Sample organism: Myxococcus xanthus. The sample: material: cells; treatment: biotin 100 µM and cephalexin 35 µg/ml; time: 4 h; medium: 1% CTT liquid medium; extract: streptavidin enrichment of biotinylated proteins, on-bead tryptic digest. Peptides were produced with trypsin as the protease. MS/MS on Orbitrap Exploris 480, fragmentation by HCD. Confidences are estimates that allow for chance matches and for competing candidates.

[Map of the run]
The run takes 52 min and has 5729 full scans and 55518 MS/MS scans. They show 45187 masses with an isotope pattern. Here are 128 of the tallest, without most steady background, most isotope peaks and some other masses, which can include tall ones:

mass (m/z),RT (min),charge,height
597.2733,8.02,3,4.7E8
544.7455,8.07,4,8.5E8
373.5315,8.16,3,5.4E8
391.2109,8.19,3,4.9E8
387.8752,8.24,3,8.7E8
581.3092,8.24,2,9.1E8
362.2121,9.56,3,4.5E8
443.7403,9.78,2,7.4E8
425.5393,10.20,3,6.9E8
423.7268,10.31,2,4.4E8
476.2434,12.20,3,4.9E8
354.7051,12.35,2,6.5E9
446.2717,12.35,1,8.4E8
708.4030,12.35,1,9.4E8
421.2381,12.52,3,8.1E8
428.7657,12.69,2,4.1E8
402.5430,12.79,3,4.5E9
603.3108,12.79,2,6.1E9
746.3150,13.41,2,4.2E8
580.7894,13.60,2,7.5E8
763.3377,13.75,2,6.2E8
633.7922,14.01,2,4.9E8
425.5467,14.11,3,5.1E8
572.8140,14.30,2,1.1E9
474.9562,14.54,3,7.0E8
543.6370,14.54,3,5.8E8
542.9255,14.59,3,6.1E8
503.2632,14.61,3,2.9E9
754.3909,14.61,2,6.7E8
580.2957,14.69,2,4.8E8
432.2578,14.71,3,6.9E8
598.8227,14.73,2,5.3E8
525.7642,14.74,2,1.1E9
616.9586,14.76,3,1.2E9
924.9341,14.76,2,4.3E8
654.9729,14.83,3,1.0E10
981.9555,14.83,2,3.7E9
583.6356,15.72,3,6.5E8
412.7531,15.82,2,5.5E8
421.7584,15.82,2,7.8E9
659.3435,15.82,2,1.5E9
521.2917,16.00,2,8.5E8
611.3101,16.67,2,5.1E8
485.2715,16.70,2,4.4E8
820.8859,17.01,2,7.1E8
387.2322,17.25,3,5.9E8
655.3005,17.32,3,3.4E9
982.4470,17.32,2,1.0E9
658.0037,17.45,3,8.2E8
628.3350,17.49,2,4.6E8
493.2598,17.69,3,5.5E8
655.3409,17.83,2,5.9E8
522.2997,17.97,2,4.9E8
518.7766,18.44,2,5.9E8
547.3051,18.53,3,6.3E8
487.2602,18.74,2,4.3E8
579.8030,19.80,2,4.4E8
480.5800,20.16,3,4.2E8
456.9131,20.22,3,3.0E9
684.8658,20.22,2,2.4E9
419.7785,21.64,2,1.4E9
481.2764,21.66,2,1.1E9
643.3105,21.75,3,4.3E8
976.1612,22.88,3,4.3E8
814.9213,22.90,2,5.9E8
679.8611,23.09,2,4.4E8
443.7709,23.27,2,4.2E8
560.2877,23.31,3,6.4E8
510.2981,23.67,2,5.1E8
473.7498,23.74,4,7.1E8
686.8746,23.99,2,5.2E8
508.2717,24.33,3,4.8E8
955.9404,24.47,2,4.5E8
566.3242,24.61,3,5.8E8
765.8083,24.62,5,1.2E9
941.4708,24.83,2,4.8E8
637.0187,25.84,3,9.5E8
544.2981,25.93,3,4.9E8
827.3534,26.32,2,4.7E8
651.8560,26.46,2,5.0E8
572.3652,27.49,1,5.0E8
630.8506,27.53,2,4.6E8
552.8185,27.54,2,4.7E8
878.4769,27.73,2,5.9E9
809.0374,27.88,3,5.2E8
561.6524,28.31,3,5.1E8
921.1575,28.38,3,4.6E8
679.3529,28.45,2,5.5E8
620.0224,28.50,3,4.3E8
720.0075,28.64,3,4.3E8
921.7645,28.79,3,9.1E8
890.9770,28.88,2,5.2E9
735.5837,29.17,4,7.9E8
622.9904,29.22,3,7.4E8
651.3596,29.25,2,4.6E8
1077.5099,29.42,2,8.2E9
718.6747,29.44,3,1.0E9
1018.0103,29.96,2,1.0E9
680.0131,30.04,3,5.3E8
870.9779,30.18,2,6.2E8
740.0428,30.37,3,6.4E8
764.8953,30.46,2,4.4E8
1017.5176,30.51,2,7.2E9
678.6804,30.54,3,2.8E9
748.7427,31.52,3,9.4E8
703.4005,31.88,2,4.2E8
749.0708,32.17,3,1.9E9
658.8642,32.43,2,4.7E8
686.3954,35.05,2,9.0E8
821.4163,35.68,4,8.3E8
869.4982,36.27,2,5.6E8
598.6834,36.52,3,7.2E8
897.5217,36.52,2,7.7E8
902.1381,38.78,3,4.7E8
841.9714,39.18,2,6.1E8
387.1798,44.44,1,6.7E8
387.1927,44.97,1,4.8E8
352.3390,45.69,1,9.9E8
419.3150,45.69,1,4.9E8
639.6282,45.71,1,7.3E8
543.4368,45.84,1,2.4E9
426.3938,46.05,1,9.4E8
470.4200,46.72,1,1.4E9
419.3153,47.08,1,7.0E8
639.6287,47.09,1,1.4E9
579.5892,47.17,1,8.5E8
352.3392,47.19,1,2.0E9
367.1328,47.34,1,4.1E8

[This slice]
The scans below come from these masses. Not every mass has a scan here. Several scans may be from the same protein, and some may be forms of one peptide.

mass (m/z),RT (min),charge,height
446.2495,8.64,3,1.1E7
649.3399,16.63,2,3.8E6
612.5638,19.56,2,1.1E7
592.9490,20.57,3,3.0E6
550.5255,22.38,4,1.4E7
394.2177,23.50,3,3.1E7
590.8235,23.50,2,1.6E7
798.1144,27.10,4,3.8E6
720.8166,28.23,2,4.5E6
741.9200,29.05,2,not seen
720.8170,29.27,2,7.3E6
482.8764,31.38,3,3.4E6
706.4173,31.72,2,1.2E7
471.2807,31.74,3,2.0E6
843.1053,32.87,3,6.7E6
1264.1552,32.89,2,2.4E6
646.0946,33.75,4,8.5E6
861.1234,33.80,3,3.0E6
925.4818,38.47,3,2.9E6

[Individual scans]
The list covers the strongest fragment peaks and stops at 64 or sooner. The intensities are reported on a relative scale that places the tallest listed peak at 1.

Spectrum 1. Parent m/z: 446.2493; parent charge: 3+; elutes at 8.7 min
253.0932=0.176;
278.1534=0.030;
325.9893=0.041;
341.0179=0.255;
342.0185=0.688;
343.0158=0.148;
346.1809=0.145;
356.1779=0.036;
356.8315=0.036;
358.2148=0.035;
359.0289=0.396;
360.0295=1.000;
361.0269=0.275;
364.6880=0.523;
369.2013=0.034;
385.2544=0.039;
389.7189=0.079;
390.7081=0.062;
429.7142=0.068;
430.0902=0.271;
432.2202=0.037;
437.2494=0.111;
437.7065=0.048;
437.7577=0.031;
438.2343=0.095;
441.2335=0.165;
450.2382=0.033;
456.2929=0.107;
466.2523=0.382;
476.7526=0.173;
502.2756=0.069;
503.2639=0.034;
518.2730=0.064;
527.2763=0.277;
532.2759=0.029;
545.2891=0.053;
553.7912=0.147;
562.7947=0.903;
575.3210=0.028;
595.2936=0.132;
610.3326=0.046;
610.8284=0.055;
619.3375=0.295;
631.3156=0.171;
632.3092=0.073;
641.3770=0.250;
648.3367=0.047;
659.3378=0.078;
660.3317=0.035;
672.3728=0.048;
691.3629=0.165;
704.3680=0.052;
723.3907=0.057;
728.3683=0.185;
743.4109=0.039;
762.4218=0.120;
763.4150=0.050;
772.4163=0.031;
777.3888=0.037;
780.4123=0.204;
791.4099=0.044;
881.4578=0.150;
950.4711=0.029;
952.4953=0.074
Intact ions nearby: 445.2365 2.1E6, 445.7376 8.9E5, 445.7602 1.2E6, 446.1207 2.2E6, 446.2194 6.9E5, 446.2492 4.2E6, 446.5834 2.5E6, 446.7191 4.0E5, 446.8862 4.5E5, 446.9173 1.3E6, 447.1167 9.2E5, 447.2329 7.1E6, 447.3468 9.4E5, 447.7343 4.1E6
Fragment matches:
y3 +GHR 369.2013
y4 +P 466.2523
y5 +E 595.2936
y6 +K 723.3907
y7 +G 780.4123
y7++ 390.7081
y8 +T 881.4578
y8++ 441.2335
y9 +A 952.4953
y9++ 476.7526
y10++ +T 527.2763
y11++ +A 562.7947
y12++ +L 619.3375
y10-H2O++ 518.2730
y11-H2O++ 553.7912
y12-H2O++ 610.3326
y12-NH3++ 610.8284
Leading candidate: VLATATGKEPGHR, 0.99

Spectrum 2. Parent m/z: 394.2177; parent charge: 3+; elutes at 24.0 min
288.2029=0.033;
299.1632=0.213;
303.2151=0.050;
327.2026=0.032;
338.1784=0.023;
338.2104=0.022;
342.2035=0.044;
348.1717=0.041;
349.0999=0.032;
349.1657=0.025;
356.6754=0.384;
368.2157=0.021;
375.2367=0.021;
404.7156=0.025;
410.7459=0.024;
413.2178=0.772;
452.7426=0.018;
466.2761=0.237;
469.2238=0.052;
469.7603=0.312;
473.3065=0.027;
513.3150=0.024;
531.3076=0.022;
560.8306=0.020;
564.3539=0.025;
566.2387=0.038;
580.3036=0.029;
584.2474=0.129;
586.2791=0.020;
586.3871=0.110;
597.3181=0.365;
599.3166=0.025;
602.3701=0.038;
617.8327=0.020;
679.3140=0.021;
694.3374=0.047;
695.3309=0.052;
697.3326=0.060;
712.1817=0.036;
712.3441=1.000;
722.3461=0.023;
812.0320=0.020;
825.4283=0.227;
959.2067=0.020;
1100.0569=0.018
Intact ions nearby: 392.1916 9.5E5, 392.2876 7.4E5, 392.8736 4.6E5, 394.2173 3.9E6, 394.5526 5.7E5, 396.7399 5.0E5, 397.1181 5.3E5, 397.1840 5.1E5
Fragment matches:
y2 +RK 303.2151
y3 +Y 466.2761
y4 +M 597.3181
y4++ 299.1632
y5 +D 712.3441
y5++ 356.6754
y6 +L 825.4283
y6++ 413.2178
y7++ +L 469.7603
y5-H2O 694.3374
b3-H2O 338.2104
internal-LLD 342.2035
internal-DMYR 566.2387
Leading candidate: ELLLDMYRK, 0.99

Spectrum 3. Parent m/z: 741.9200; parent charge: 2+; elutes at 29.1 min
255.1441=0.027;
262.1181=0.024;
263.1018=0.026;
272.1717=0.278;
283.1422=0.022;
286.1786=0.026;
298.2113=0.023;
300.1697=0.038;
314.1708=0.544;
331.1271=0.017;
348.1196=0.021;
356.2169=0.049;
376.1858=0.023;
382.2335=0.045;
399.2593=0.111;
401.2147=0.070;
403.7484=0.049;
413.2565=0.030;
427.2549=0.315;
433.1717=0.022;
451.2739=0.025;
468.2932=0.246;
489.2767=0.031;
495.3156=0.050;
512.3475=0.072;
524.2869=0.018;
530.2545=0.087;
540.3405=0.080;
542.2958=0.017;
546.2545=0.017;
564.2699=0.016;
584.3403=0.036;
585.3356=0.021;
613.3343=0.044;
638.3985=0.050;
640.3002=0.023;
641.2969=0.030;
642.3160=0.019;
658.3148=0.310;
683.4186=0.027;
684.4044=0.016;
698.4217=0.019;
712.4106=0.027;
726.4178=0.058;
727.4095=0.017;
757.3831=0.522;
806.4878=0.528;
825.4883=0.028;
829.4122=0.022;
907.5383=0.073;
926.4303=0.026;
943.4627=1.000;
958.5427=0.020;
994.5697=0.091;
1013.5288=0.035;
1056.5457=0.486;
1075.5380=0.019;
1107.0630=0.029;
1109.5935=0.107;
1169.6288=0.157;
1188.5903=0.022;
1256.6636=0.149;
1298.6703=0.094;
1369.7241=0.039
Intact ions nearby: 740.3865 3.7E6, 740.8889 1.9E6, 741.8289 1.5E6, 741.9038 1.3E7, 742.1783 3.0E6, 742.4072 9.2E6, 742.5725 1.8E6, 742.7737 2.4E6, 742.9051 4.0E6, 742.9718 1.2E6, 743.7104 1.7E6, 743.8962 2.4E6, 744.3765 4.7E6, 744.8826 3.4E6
Fragment matches:
y4 468.2932
y6 +GL 638.3985
y8 +PA 806.4878
y8++ 403.7484
y9 +T 907.5383
y10 +S 994.5697
y11 +D 1109.5935
y12 +F 1256.6636
internal-LFD 376.1858
Leading candidate: LLFDSTPAGLPPVR, 0.95
Another precursor seems to contribute: LAELLWVQEEPR/2 at m/z 741.90, with y2 272.1717, b3 314.1708, y3 401.2147, b4 427.2549, y4 530.2545, b5 540.3405, y5 658.3148, b6 726.4178, y6 757.3831, b7 825.4883, y7 943.4627, y8 1056.5457, y9 1169.6288, y10 1298.6703

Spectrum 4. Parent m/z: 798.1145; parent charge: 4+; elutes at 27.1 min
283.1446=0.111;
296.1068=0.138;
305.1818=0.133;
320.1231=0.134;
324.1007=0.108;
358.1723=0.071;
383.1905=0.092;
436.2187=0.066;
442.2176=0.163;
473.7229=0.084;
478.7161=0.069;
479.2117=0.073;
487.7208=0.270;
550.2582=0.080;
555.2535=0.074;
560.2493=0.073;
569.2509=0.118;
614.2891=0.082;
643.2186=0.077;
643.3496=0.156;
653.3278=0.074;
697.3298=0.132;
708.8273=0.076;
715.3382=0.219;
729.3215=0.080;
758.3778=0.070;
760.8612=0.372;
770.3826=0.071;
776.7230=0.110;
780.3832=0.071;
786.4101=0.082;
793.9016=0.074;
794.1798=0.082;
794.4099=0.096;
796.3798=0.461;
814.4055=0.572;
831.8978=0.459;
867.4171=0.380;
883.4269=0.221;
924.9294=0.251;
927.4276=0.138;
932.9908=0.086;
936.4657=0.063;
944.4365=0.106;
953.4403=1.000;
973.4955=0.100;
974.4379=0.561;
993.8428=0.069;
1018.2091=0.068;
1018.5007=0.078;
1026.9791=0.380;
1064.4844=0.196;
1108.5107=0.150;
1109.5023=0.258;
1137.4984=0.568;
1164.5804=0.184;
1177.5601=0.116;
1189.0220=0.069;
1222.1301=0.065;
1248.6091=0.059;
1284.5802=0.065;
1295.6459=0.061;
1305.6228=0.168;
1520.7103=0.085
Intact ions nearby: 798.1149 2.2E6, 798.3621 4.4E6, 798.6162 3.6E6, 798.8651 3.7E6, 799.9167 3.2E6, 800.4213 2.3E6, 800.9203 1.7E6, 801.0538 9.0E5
Fragment matches:
y3 +ASK 305.1818
y4 +M 436.2187
y5 +N 550.2582
y6 +F 697.3298
y8 +ET 927.4276
y9 +H 1064.4844
y10 +L 1177.5601
y11 +A 1248.6091
y12 +G 1305.6228
y14 +SQ 1520.7103
y14++ 760.8612
y15++ +A 796.3798
y16++ +A 831.8978
y17++ +A 867.4171
y18++ +D 924.9294
y19++ +G 953.4403
y20++ +F 1026.9791
y21++ +Y 1108.5107
y26+++ 944.4365
b5 614.2891
b6 +T 715.3382
b6++ 358.1723
b7 +V 814.4055
b8 +C[Carbamidomethyl] 974.4379
b8++ 487.7208
b9 +Y 1137.4984
b9++ 569.2509
b10 +F 1284.5802
y7-H2O 780.3832
y13-NH3++ 708.8273
b8-H2O++ 478.7161
b8-NH3++ 479.2117
b9-H2O++ 560.2493
a7 786.4101
a9 1109.5023
internal-C[Carbamidomethyl]Y-CO 296.1068
internal-FGD 320.1231
internal-C[Carbamidomethyl]Y 324.1007
Leading candidate: NEDRVTVC[Carbamidomethyl]YFGDAAASQGALHETFNMASK, 0.99

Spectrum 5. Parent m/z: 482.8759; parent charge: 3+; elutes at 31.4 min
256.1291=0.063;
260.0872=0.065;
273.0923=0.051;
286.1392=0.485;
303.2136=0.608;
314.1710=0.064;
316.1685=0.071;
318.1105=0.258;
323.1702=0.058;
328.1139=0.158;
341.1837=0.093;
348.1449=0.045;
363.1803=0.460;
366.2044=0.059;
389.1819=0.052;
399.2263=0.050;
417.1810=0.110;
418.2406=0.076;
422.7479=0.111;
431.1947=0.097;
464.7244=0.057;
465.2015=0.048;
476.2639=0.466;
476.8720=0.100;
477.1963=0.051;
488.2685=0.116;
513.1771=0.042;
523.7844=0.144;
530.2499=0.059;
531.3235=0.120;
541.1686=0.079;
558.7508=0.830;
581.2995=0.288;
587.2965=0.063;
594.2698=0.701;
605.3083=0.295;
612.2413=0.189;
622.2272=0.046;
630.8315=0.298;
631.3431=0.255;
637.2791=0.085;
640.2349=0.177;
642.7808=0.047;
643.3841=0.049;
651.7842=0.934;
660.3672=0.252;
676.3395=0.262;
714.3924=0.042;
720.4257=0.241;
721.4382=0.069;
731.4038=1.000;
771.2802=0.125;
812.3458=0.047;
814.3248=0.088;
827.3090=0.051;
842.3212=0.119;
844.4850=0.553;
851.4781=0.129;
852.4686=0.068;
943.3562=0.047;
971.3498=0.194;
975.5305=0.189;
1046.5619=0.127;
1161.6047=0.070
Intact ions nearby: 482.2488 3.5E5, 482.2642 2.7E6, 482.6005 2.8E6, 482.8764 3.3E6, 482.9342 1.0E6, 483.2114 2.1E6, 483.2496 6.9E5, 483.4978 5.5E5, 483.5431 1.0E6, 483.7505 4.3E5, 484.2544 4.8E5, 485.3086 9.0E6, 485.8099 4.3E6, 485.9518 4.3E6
Fragment matches: no ion series assigned
Leading candidate: no reliable match

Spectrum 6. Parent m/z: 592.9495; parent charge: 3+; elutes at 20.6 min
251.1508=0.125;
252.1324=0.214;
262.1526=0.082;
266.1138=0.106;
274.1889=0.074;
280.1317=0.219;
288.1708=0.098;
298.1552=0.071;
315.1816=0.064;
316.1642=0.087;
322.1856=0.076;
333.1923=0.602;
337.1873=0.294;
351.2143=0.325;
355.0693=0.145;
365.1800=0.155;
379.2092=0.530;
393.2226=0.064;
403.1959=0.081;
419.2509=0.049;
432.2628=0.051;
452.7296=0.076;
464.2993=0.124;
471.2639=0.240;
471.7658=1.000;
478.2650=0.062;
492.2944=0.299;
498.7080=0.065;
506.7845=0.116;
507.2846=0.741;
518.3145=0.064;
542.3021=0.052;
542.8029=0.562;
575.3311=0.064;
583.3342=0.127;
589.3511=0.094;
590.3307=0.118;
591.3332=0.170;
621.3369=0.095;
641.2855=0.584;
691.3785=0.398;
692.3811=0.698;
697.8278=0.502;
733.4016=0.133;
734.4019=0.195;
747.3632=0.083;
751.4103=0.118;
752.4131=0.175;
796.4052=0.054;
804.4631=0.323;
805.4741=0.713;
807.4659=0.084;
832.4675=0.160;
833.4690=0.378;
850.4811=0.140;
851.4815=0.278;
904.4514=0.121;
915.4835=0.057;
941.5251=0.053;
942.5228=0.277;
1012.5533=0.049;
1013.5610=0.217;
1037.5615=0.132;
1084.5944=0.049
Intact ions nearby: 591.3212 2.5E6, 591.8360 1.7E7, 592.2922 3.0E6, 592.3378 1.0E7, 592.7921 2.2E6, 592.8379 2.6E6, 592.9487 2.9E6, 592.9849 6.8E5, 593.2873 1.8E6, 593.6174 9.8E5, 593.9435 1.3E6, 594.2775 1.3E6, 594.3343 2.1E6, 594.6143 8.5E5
Fragment matches:
y2 +SR 262.1526
y8++ 498.7080
y10++ +VW 641.2855
y11++ +L 697.8278
y12++ +V 747.3632
b3-H2O 266.1138
b4-H2O 365.1800
b5-H2O 478.2650
Leading candidate: EGPVLVWC[Carbamidomethyl]SSDRESR, 0.90

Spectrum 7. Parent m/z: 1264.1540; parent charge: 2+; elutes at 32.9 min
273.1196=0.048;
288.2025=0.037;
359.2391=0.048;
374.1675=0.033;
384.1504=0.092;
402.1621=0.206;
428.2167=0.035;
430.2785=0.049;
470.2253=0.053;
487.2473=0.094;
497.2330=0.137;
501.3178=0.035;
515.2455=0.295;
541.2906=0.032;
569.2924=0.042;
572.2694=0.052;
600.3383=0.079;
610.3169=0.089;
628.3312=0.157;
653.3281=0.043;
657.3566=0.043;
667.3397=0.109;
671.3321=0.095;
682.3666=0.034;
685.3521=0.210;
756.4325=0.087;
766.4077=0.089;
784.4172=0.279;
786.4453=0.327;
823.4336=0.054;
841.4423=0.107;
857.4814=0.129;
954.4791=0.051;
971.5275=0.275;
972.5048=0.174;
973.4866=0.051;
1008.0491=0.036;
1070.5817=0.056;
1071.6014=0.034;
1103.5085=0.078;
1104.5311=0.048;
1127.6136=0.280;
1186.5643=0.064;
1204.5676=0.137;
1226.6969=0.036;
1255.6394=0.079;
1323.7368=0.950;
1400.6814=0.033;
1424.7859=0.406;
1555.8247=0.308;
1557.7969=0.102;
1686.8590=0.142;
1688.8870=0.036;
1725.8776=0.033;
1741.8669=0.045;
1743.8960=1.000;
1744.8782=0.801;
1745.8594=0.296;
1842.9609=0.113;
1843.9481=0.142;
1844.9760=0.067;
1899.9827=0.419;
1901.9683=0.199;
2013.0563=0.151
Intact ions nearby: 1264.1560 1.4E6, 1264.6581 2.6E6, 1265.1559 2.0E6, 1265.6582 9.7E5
Fragment matches:
y2 +IR 288.2025
y3 +A 359.2391
y4 +A 430.2785
y5 +A 501.3178
y8 +PST 786.4453
y9 +A 857.4814
y10 +N 971.5275
y11 +V 1070.5817
y12 +G 1127.6136
y13 +V 1226.6969
y14 +P 1323.7368
y15 +T 1424.7859
y16 +M 1555.8247
y17 +M 1686.8590
y18 +G 1743.8960
y19 +V 1842.9609
y20 +G 1899.9827
y21 +L 2013.0563
b4 273.1196
b5 +E 402.1621
b6 +I 515.2455
b7 +L 628.3312
b8 +G 685.3521
b9 +V 784.4172
b10 +G 841.4423
b12 +MM 1103.5085
b13 +T 1204.5676
b15 +PV 1400.6814
b19 1741.8669
y18-H2O 1725.8776
b5-H2O 384.1504
b6-H2O 497.2330
b7-H2O 610.3169
b8-H2O 667.3397
b9-H2O 766.4077
b10-H2O 823.4336
b11-H2O 954.4791
b13-H2O 1186.5643
a5 374.1675
a6 487.2473
a7 600.3383
a8 657.3566
parent-NH3++ 1255.6394
internal-PSTAA 428.2167
Leading candidate: SGGAEILGVGMMTPVGVNAPSTAAAIR, 0.99

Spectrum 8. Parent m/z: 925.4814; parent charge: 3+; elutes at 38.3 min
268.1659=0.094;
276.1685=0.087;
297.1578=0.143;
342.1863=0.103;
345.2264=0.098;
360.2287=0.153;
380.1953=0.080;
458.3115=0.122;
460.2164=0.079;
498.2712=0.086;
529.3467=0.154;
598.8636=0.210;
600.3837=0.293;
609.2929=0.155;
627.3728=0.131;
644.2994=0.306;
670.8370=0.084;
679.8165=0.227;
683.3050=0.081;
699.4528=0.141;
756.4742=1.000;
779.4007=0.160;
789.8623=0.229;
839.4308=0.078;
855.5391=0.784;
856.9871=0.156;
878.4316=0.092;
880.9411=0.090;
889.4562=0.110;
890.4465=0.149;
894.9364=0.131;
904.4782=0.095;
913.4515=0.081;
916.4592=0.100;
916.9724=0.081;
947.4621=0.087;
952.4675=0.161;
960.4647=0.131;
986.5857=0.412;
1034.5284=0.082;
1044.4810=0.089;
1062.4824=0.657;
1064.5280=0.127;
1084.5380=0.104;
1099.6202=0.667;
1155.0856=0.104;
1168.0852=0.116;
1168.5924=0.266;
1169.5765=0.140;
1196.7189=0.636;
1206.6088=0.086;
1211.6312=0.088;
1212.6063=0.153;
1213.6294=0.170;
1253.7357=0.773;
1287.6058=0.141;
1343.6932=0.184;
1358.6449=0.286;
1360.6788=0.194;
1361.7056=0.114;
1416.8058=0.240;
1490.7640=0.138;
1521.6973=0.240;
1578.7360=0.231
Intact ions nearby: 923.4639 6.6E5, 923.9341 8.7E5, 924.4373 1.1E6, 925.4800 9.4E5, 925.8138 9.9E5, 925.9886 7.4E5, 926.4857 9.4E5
Fragment matches:
y3 +GLR 345.2264
y4 +L 458.3115
y5 +A 529.3467
y6 +A 600.3837
y7 +V 699.4528
y8 +G 756.4742
y9 +V 855.5391
y10 +M 986.5857
y12 +PL 1196.7189
y12++ 598.8636
y13 +G 1253.7357
y13++ 627.3728
y14 +Y 1416.8058
y18++ 856.9871
b3 +LEH 380.1953
b8 890.4465
b9 +G 947.4621
b10 +D 1062.4824
b13 +PGA 1287.6058
b13++ 644.2994
b14 +A 1358.6449
b14++ 679.8165
b15 +Y 1521.6973
b16 +G 1578.7360
b16++ 789.8623
b18++ +PL 894.9364
b19++ +M 960.4647
b10-H2O 1044.4810
b25-H2O++ 1206.6088
internal-GPL 268.1659
internal-PGAA 297.1578
internal-PLM 342.1863
internal-PGAAY 460.2164
Leading candidate: LEHPAENVGDPGAAYGPLMVGVAALGLR, 0.99

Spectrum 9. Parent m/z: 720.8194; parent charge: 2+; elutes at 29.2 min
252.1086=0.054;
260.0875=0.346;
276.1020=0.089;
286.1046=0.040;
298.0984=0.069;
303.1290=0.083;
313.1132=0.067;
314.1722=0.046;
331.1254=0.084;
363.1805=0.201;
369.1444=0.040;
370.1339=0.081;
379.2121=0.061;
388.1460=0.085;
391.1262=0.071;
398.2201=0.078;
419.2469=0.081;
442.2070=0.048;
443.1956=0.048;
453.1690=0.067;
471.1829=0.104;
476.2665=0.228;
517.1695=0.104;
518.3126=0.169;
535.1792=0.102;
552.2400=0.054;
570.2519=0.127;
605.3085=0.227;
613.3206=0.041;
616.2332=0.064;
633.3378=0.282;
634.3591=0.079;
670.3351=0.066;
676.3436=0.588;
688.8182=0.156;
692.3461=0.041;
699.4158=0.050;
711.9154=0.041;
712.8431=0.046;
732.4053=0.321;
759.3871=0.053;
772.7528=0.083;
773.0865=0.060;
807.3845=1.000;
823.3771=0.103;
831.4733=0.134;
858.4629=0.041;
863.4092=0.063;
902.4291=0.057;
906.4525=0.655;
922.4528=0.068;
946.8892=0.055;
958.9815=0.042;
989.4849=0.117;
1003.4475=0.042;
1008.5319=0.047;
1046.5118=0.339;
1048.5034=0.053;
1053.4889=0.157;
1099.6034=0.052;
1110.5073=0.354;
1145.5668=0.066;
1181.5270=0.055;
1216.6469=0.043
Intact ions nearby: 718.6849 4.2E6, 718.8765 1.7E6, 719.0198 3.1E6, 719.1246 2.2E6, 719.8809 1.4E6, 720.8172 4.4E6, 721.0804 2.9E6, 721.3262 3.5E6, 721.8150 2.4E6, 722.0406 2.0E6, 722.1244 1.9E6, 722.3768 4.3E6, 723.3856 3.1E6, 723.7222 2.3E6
Fragment matches:
y3 +MGR 363.1805
y4 +L 476.2665
y5 +E 605.3085
y6 +A 676.3436
y7 +M 807.3845
y8 +V 906.4525
y9 +M[Oxidation] 1053.4889
y10 +G 1110.5073
b3 +GSD 260.0875
b4 +A 331.1254
b5 +G 388.1460
b6 +M[Oxidation] 535.1792
y9-CH4SO 989.4849
y10-CH4SO 1046.5118
b4-H2O 313.1132
b5-H2O 370.1339
b6-CH4SO 471.1829
b6-H2O 517.1695
b7-CH4SO 570.2519
b7-H2O 616.2332
a4 303.1290
parent-CH4SO++ 688.8182
internal-AGM[Oxidation] 276.1020
internal-AEL 314.1722
internal-DAGM[Oxidation] 391.1262
Leading candidate: GSDAGM[Oxidation]VMAELMGR, 0.99

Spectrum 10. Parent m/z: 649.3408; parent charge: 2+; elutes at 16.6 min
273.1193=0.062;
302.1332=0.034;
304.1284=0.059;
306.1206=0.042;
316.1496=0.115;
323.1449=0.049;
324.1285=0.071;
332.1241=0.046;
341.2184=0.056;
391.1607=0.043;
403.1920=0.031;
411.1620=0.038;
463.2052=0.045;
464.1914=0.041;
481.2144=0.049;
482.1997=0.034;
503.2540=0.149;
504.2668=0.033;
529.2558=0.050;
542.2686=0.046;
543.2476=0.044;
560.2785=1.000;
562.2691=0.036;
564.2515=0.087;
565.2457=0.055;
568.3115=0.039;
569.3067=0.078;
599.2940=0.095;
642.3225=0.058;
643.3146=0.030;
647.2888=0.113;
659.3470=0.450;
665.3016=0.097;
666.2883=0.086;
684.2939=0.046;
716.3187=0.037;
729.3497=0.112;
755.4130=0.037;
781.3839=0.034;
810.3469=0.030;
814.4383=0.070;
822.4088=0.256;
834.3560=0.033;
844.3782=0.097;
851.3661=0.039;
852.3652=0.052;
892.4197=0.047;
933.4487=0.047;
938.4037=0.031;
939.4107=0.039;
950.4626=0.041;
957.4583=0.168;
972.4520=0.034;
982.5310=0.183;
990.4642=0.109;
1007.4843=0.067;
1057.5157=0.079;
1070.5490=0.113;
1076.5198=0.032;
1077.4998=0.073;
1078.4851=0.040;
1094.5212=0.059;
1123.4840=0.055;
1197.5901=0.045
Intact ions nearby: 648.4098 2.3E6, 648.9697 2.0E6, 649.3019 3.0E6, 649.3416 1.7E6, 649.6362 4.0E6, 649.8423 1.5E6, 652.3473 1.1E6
Fragment matches:
y3 +PEA 316.1496
y6 +RED 716.3187
y7 +Q 844.3782
y8 +L 957.4583
y9 +L 1070.5490
b4 341.2184
b9 982.5310
Leading candidate: GAVLLQREDPEA, 0.90

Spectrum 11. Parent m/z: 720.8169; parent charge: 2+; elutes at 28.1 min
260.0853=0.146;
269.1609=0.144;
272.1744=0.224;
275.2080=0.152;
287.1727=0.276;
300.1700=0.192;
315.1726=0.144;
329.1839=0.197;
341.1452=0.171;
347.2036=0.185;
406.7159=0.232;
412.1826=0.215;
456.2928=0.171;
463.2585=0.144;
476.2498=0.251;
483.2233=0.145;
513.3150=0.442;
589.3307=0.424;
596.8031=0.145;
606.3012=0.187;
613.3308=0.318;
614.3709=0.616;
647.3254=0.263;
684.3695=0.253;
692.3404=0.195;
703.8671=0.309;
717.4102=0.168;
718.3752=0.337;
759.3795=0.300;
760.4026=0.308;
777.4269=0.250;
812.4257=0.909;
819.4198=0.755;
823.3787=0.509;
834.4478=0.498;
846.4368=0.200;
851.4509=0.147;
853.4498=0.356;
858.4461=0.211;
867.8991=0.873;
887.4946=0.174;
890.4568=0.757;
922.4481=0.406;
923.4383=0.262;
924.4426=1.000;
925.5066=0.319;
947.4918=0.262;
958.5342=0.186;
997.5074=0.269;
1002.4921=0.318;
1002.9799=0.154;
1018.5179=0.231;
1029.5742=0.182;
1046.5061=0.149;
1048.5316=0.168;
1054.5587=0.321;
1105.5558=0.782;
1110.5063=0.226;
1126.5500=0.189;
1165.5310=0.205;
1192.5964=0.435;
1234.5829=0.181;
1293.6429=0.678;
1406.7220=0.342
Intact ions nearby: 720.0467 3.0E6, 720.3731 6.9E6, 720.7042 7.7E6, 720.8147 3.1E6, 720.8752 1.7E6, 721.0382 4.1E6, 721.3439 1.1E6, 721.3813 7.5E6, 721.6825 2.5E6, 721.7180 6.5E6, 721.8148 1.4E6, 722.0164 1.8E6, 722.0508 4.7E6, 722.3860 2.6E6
Fragment matches:
y6 692.3404
y7 +M 823.3787
y8 +V 922.4481
y10 +GM 1110.5063
b3 +GSD 260.0853
y7-CH4SO 759.3795
y8-CH4SO 858.4461
y10-CH4SO 1046.5061
Leading candidate: GSDAGMVMAELM[Oxidation]GR, 0.85
Another precursor seems to contribute: VRDLEAQLESQATELETAR/3 at m/z 720.37, with y3 347.2036, y5 589.3307, b5 613.3308, b6 684.3695, y6 718.3752, b7 812.4257, y7 819.4198, y8 890.4568, b8 925.5066, y9 1018.5179, y11 1234.5829

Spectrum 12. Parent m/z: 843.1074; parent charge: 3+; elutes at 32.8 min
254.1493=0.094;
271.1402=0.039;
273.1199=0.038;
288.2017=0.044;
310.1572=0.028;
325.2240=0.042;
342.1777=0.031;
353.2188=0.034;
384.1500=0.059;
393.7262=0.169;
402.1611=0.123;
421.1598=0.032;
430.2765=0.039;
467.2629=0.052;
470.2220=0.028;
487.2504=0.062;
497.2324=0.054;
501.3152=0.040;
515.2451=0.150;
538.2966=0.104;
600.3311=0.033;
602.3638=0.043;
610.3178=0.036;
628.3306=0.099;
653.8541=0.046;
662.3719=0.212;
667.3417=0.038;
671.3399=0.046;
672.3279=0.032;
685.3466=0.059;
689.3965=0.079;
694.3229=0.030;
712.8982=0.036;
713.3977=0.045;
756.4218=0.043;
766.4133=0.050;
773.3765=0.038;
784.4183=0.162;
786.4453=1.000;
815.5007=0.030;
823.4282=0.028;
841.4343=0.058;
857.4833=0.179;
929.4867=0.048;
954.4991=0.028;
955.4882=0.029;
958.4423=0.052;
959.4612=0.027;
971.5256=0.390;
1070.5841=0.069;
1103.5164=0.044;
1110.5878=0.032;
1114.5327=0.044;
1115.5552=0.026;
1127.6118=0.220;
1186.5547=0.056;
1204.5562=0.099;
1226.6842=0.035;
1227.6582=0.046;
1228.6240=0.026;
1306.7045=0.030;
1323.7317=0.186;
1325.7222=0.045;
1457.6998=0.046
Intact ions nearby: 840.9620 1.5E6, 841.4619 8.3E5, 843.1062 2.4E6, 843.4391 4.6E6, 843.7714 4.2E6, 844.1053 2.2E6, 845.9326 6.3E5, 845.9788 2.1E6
The same neutral mass as scan 7, at another charge and at about the same time. The peaks in common include scan 7's y5, y8, y9, y10, y11, y12, y13 and y14.
Fragment matches:
y2 +IR 288.2017
y4 +AA 430.2765
y5 +A 501.3152
y6 +T 602.3638
y7 +S 689.3965
y8 +P 786.4453
y8++ 393.7262
y9 +A 857.4833
y10 +N 971.5256
y11 +V 1070.5841
y12 +G 1127.6118
y13 +V 1226.6842
y14 +P 1323.7317
y14++ 662.3719
y15++ +T 712.8982
b4 273.1199
b5 +E 402.1611
b6 +I 515.2451
b7 +L 628.3306
b8 +G 685.3466
b9 +V 784.4183
b10 +G 841.4343
b12 +MM 1103.5164
b13 +T 1204.5562
b16 +PVG 1457.6998
y10-NH3 954.4991
y12-NH3 1110.5878
y14-NH3 1306.7045
y14-NH3++ 653.8541
b5-H2O 384.1500
b6-H2O 497.2324
b7-H2O 610.3178
b8-H2O 667.3417
b9-H2O 766.4133
b10-H2O 823.4282
b13-H2O 1186.5547
a6 487.2504
a7 600.3311
a9 756.4218
internal-PVG 254.1493
internal-GVN 271.1402
internal-GVNA 342.1777
internal-PVGV 353.2188
internal-GMMT 421.1598
internal-PVGVN 467.2629
internal-PVGVNA 538.2966
y15++ isotope 713.3977
Leading candidate: SGGAEILGVGMMTPVGVNAPSTAAAIR, 0.99

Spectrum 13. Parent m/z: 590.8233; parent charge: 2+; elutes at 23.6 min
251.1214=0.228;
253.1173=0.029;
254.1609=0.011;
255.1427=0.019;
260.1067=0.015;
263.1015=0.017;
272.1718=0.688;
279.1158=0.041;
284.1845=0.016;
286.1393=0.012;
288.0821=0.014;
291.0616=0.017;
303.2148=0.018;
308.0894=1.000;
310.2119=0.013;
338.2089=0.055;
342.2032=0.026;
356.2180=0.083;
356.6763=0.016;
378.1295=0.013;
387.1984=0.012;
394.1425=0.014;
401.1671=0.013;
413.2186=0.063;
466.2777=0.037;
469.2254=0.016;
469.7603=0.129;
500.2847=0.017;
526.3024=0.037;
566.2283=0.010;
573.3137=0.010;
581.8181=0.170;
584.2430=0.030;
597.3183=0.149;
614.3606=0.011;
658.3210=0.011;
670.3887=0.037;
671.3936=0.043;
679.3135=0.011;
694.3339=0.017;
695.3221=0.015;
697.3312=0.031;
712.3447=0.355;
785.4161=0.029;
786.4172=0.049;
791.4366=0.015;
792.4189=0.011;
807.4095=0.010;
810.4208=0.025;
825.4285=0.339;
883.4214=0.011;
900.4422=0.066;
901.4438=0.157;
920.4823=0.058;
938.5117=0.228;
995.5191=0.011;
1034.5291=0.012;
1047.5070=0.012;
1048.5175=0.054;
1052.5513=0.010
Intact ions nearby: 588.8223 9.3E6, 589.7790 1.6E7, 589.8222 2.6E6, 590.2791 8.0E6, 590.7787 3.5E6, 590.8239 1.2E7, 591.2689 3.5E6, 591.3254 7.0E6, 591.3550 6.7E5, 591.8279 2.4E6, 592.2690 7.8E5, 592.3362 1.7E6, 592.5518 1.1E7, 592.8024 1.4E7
The same neutral mass as scan 2, at another charge and at about the same time. Shared peaks include that scan's y2, y3, y4, y5, y5++, y6, y6++ and y7++.
Fragment matches:
y2 +RK 303.2148
y3 +Y 466.2777
y4 +M 597.3183
y5 +D 712.3447
y5++ 356.6763
y6 +L 825.4285
y6++ 413.2186
y7 +L 938.5117
y7++ 469.7603
y8++ +L 526.3024
b3 +ELL 356.2180
b8 1034.5291
y5-H2O 694.3339
y5-NH3 695.3221
b3-H2O 338.2089
parent-H2O++ 581.8181
internal-LLD 342.2032
Leading candidate: ELLLDMYRK, 0.99
Another precursor seems to contribute: MFDDGLIDPR/2 at m/z 589.78, with y2 272.1718, b2 279.1158, y3 387.1984, b3 394.1425, y4 500.2847, y6 670.3887, y7 785.4161, y8 900.4422, y9 1047.5070

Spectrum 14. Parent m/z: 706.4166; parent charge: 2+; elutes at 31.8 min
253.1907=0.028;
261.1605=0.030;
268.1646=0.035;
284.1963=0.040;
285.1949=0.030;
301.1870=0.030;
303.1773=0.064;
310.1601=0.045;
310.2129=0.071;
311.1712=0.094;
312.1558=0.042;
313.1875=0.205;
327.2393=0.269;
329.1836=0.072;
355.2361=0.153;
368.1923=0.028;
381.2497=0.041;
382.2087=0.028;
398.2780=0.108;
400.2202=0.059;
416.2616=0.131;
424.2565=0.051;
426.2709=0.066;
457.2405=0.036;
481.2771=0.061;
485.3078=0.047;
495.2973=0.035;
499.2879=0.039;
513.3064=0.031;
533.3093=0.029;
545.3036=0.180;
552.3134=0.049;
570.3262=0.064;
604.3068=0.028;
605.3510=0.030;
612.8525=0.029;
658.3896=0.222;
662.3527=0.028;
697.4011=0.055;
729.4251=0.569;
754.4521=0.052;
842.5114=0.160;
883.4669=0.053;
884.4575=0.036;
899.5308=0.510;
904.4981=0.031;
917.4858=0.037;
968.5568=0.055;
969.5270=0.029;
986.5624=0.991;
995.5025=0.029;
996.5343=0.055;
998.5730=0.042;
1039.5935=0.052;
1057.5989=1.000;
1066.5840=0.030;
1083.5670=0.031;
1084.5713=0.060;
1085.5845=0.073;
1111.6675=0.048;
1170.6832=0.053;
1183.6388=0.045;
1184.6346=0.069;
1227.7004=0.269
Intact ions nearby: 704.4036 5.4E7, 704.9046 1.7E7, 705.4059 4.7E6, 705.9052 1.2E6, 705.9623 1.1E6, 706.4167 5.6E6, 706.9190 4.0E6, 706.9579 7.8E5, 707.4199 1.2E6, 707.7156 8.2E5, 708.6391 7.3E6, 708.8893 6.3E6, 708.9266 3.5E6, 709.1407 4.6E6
Fragment matches:
y2 +QR 303.1773
y3 +L 416.2616
y4 +E 545.3036
y5 +L 658.3896
y6 +A 729.4251
y7 +I 842.5114
y8 +G 899.5308
y9 +S 986.5624
y10 +A 1057.5989
y11 +L 1170.6832
y12 +G 1227.7004
b4 355.2361
b5 +A 426.2709
b6 +S 513.3064
b7 +G 570.3262
b9 +IA 754.4521
y9-H2O 968.5568
y9-NH3 969.5270
y10-H2O 1039.5935
y12-H2O++ 605.3510
b6-H2O 495.2973
b7-H2O 552.3134
a4 327.2393
a5 398.2780
a6 485.3078
internal-LGL 284.1963
internal-GLAS 329.1836
Leading candidate: ALGLASGIALELQR, 0.99

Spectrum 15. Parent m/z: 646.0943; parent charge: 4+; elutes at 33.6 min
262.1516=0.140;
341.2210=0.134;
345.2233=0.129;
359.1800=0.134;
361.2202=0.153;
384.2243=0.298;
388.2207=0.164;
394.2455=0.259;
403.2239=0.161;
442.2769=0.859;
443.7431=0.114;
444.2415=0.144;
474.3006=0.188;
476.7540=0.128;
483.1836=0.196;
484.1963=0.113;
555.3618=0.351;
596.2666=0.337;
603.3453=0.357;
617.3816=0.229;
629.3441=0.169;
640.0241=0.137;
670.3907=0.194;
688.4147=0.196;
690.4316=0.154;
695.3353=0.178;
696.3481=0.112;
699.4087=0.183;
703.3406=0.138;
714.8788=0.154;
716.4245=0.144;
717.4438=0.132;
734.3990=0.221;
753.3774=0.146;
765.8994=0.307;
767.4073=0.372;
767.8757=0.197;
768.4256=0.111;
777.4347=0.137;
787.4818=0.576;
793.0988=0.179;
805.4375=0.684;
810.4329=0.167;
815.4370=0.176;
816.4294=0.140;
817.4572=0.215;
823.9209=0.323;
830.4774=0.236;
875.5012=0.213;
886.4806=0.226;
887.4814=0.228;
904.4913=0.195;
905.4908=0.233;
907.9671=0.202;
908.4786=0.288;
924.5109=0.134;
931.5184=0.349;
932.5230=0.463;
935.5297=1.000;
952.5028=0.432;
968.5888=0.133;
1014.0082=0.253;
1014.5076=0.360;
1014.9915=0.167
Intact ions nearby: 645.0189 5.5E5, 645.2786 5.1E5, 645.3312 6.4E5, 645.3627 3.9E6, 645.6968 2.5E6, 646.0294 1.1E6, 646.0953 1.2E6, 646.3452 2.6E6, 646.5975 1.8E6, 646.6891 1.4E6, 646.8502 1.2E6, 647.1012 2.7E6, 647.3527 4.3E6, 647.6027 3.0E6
Fragment matches:
y3 +VAR 345.2233
y4 +P 442.2769
y5 +L 555.3618
y6 +D 670.3907
y7++ +P 384.2243
y9 +PA 935.5297
y14++ 765.8994
y15++ +V 815.4370
b6 734.3990
b7 +A 805.4375
b7++ 403.2239
b8 +F 952.5028
b8++ 476.7540
b14++ 823.9209
b16++ +PA 907.9671
b18++ +PD 1014.0082
a8 924.5109
internal-SEEH 483.1836
b18++ isotope 1014.5076
Leading candidate: FRPYLGAFVSEEHLPAPDLPVAR, 0.90
Another precursor seems to contribute: RLAYLAESVTNLELVSR/3 at m/z 645.36, with y2 262.1516, y3 361.2202, y4 474.3006, y5 603.3453, b5 617.3816, b6 688.4147, b7 817.4572, y7 830.4774, b8 904.4913, y8 931.5184

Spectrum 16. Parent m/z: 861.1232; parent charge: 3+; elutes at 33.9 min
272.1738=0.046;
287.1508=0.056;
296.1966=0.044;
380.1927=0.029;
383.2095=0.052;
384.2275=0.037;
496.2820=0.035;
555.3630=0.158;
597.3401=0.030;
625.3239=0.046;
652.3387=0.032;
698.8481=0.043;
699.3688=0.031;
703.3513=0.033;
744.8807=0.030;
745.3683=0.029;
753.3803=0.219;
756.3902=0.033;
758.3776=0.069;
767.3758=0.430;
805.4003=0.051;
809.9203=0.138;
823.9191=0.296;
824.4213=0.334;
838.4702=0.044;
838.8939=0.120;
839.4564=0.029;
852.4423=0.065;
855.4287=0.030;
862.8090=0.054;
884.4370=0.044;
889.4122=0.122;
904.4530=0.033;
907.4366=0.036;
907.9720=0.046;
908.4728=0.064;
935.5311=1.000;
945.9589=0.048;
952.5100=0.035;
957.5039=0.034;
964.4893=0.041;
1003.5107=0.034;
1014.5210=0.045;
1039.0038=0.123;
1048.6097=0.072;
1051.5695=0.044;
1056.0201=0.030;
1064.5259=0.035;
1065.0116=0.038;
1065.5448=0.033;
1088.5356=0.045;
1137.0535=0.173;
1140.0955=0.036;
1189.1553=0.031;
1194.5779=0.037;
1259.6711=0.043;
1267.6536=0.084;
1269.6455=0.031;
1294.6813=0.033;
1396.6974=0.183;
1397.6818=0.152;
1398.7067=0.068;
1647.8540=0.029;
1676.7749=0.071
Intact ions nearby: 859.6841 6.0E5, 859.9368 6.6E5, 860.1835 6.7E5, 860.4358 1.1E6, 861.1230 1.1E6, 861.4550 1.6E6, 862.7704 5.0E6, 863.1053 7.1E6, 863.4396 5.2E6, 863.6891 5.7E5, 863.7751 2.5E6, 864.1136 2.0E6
The same neutral mass as scan 15, in a different charge state and at about the same time. The peaks in common include scan 15's b8, b14++, b16++, y5, y7++ and y9.
Fragment matches:
y5 555.3630
y7++ +PD 384.2275
y8 +A 838.4702
y9 +P 935.5311
y10 +L 1048.6097
b8 952.5100
b9 +V 1051.5695
b11 +SE 1267.6536
b12 +E 1396.6974
b12++ 698.8481
b13++ +H 767.3758
b14++ +L 823.9191
b16++ +PA 907.9720
b2-NH3 287.1508
b11-H2O++ 625.3239
b13-H2O++ 758.3776
internal-EHL 380.1927
b14++ isotope 824.4213
b16++ isotope 908.4728
Leading candidate: FRPYLGAFVSEEHLPAPDLPVAR, 0.90

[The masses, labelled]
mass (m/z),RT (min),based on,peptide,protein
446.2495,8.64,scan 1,VLATATGKEPGHR,Beta-ketoacyl synthase N-terminal domain-containing protein (Q1DAJ8)
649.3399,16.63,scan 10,GAVLLQREDPEA,Beta-ketoacyl synthase N-terminal domain-containing protein (Q1DAJ8)
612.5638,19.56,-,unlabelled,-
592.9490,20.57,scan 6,EGPVLVWC[Carbamidomethyl]SSDRESR,Beta-ketoacyl synthase N-terminal domain-containing protein (Q1DAJ8)
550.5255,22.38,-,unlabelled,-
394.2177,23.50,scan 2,ELLLDMYRK,pdhA
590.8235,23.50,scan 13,ELLLDMYRK,pdhA
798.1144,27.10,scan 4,NEDRVTVC[Carbamidomethyl]YFGDAAASQGALHETFNMASK,pdhA
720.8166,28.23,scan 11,GSDAGMVMAELM[Oxidation]GR,pdhA
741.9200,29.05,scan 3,LLFDSTPAGLPPVR,Beta-ketoacyl synthase N-terminal domain-containing protein (Q1DAJ8)
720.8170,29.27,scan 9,GSDAGM[Oxidation]VMAELMGR,pdhA
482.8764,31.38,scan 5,unlabelled,-
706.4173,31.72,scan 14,ALGLASGIALELQR,Beta-ketoacyl synthase N-terminal domain-containing protein (Q1DAJ8)
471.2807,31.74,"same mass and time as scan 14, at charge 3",ALGLASGIALELQR,Beta-ketoacyl synthase N-terminal domain-containing protein (Q1DAJ8)
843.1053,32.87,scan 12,SGGAEILGVGMMTPVGVNAPSTAAAIR,Beta-ketoacyl synthase N-terminal domain-containing protein (Q1DAJ8)
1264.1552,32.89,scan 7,SGGAEILGVGMMTPVGVNAPSTAAAIR,Beta-ketoacyl synthase N-terminal domain-containing protein (Q1DAJ8)
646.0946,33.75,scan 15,FRPYLGAFVSEEHLPAPDLPVAR,Beta-ketoacyl synthase N-terminal domain-containing protein (Q1DAJ8)
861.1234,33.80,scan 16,FRPYLGAFVSEEHLPAPDLPVAR,Beta-ketoacyl synthase N-terminal domain-containing protein (Q1DAJ8)
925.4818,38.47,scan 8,LEHPAENVGDPGAAYGPLMVGVAALGLR,Beta-ketoacyl synthase N-terminal domain-containing protein (Q1DAJ8)

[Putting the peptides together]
- Scans 1, 3, 6, 7, 8, 10, 12, 14, 15 and 16: 8 peptides of Beta-ketoacyl synthase N-terminal domain-containing protein (MXAN_2097, Q1DAJ8). These scans cover residues 2-28, 44-66, 118-131, 221-233, 250-263, 296-323 and 328-354 of its 354 residues.
- Scans 2, 4, 9, 11 and 13: 3 peptides of Pyruvate dehydrogenase E1 component subunit alpha (pdhA, Q1D8Y8). These scans cover residues 24-32, 93-106 and 152-180 of its 389 residues.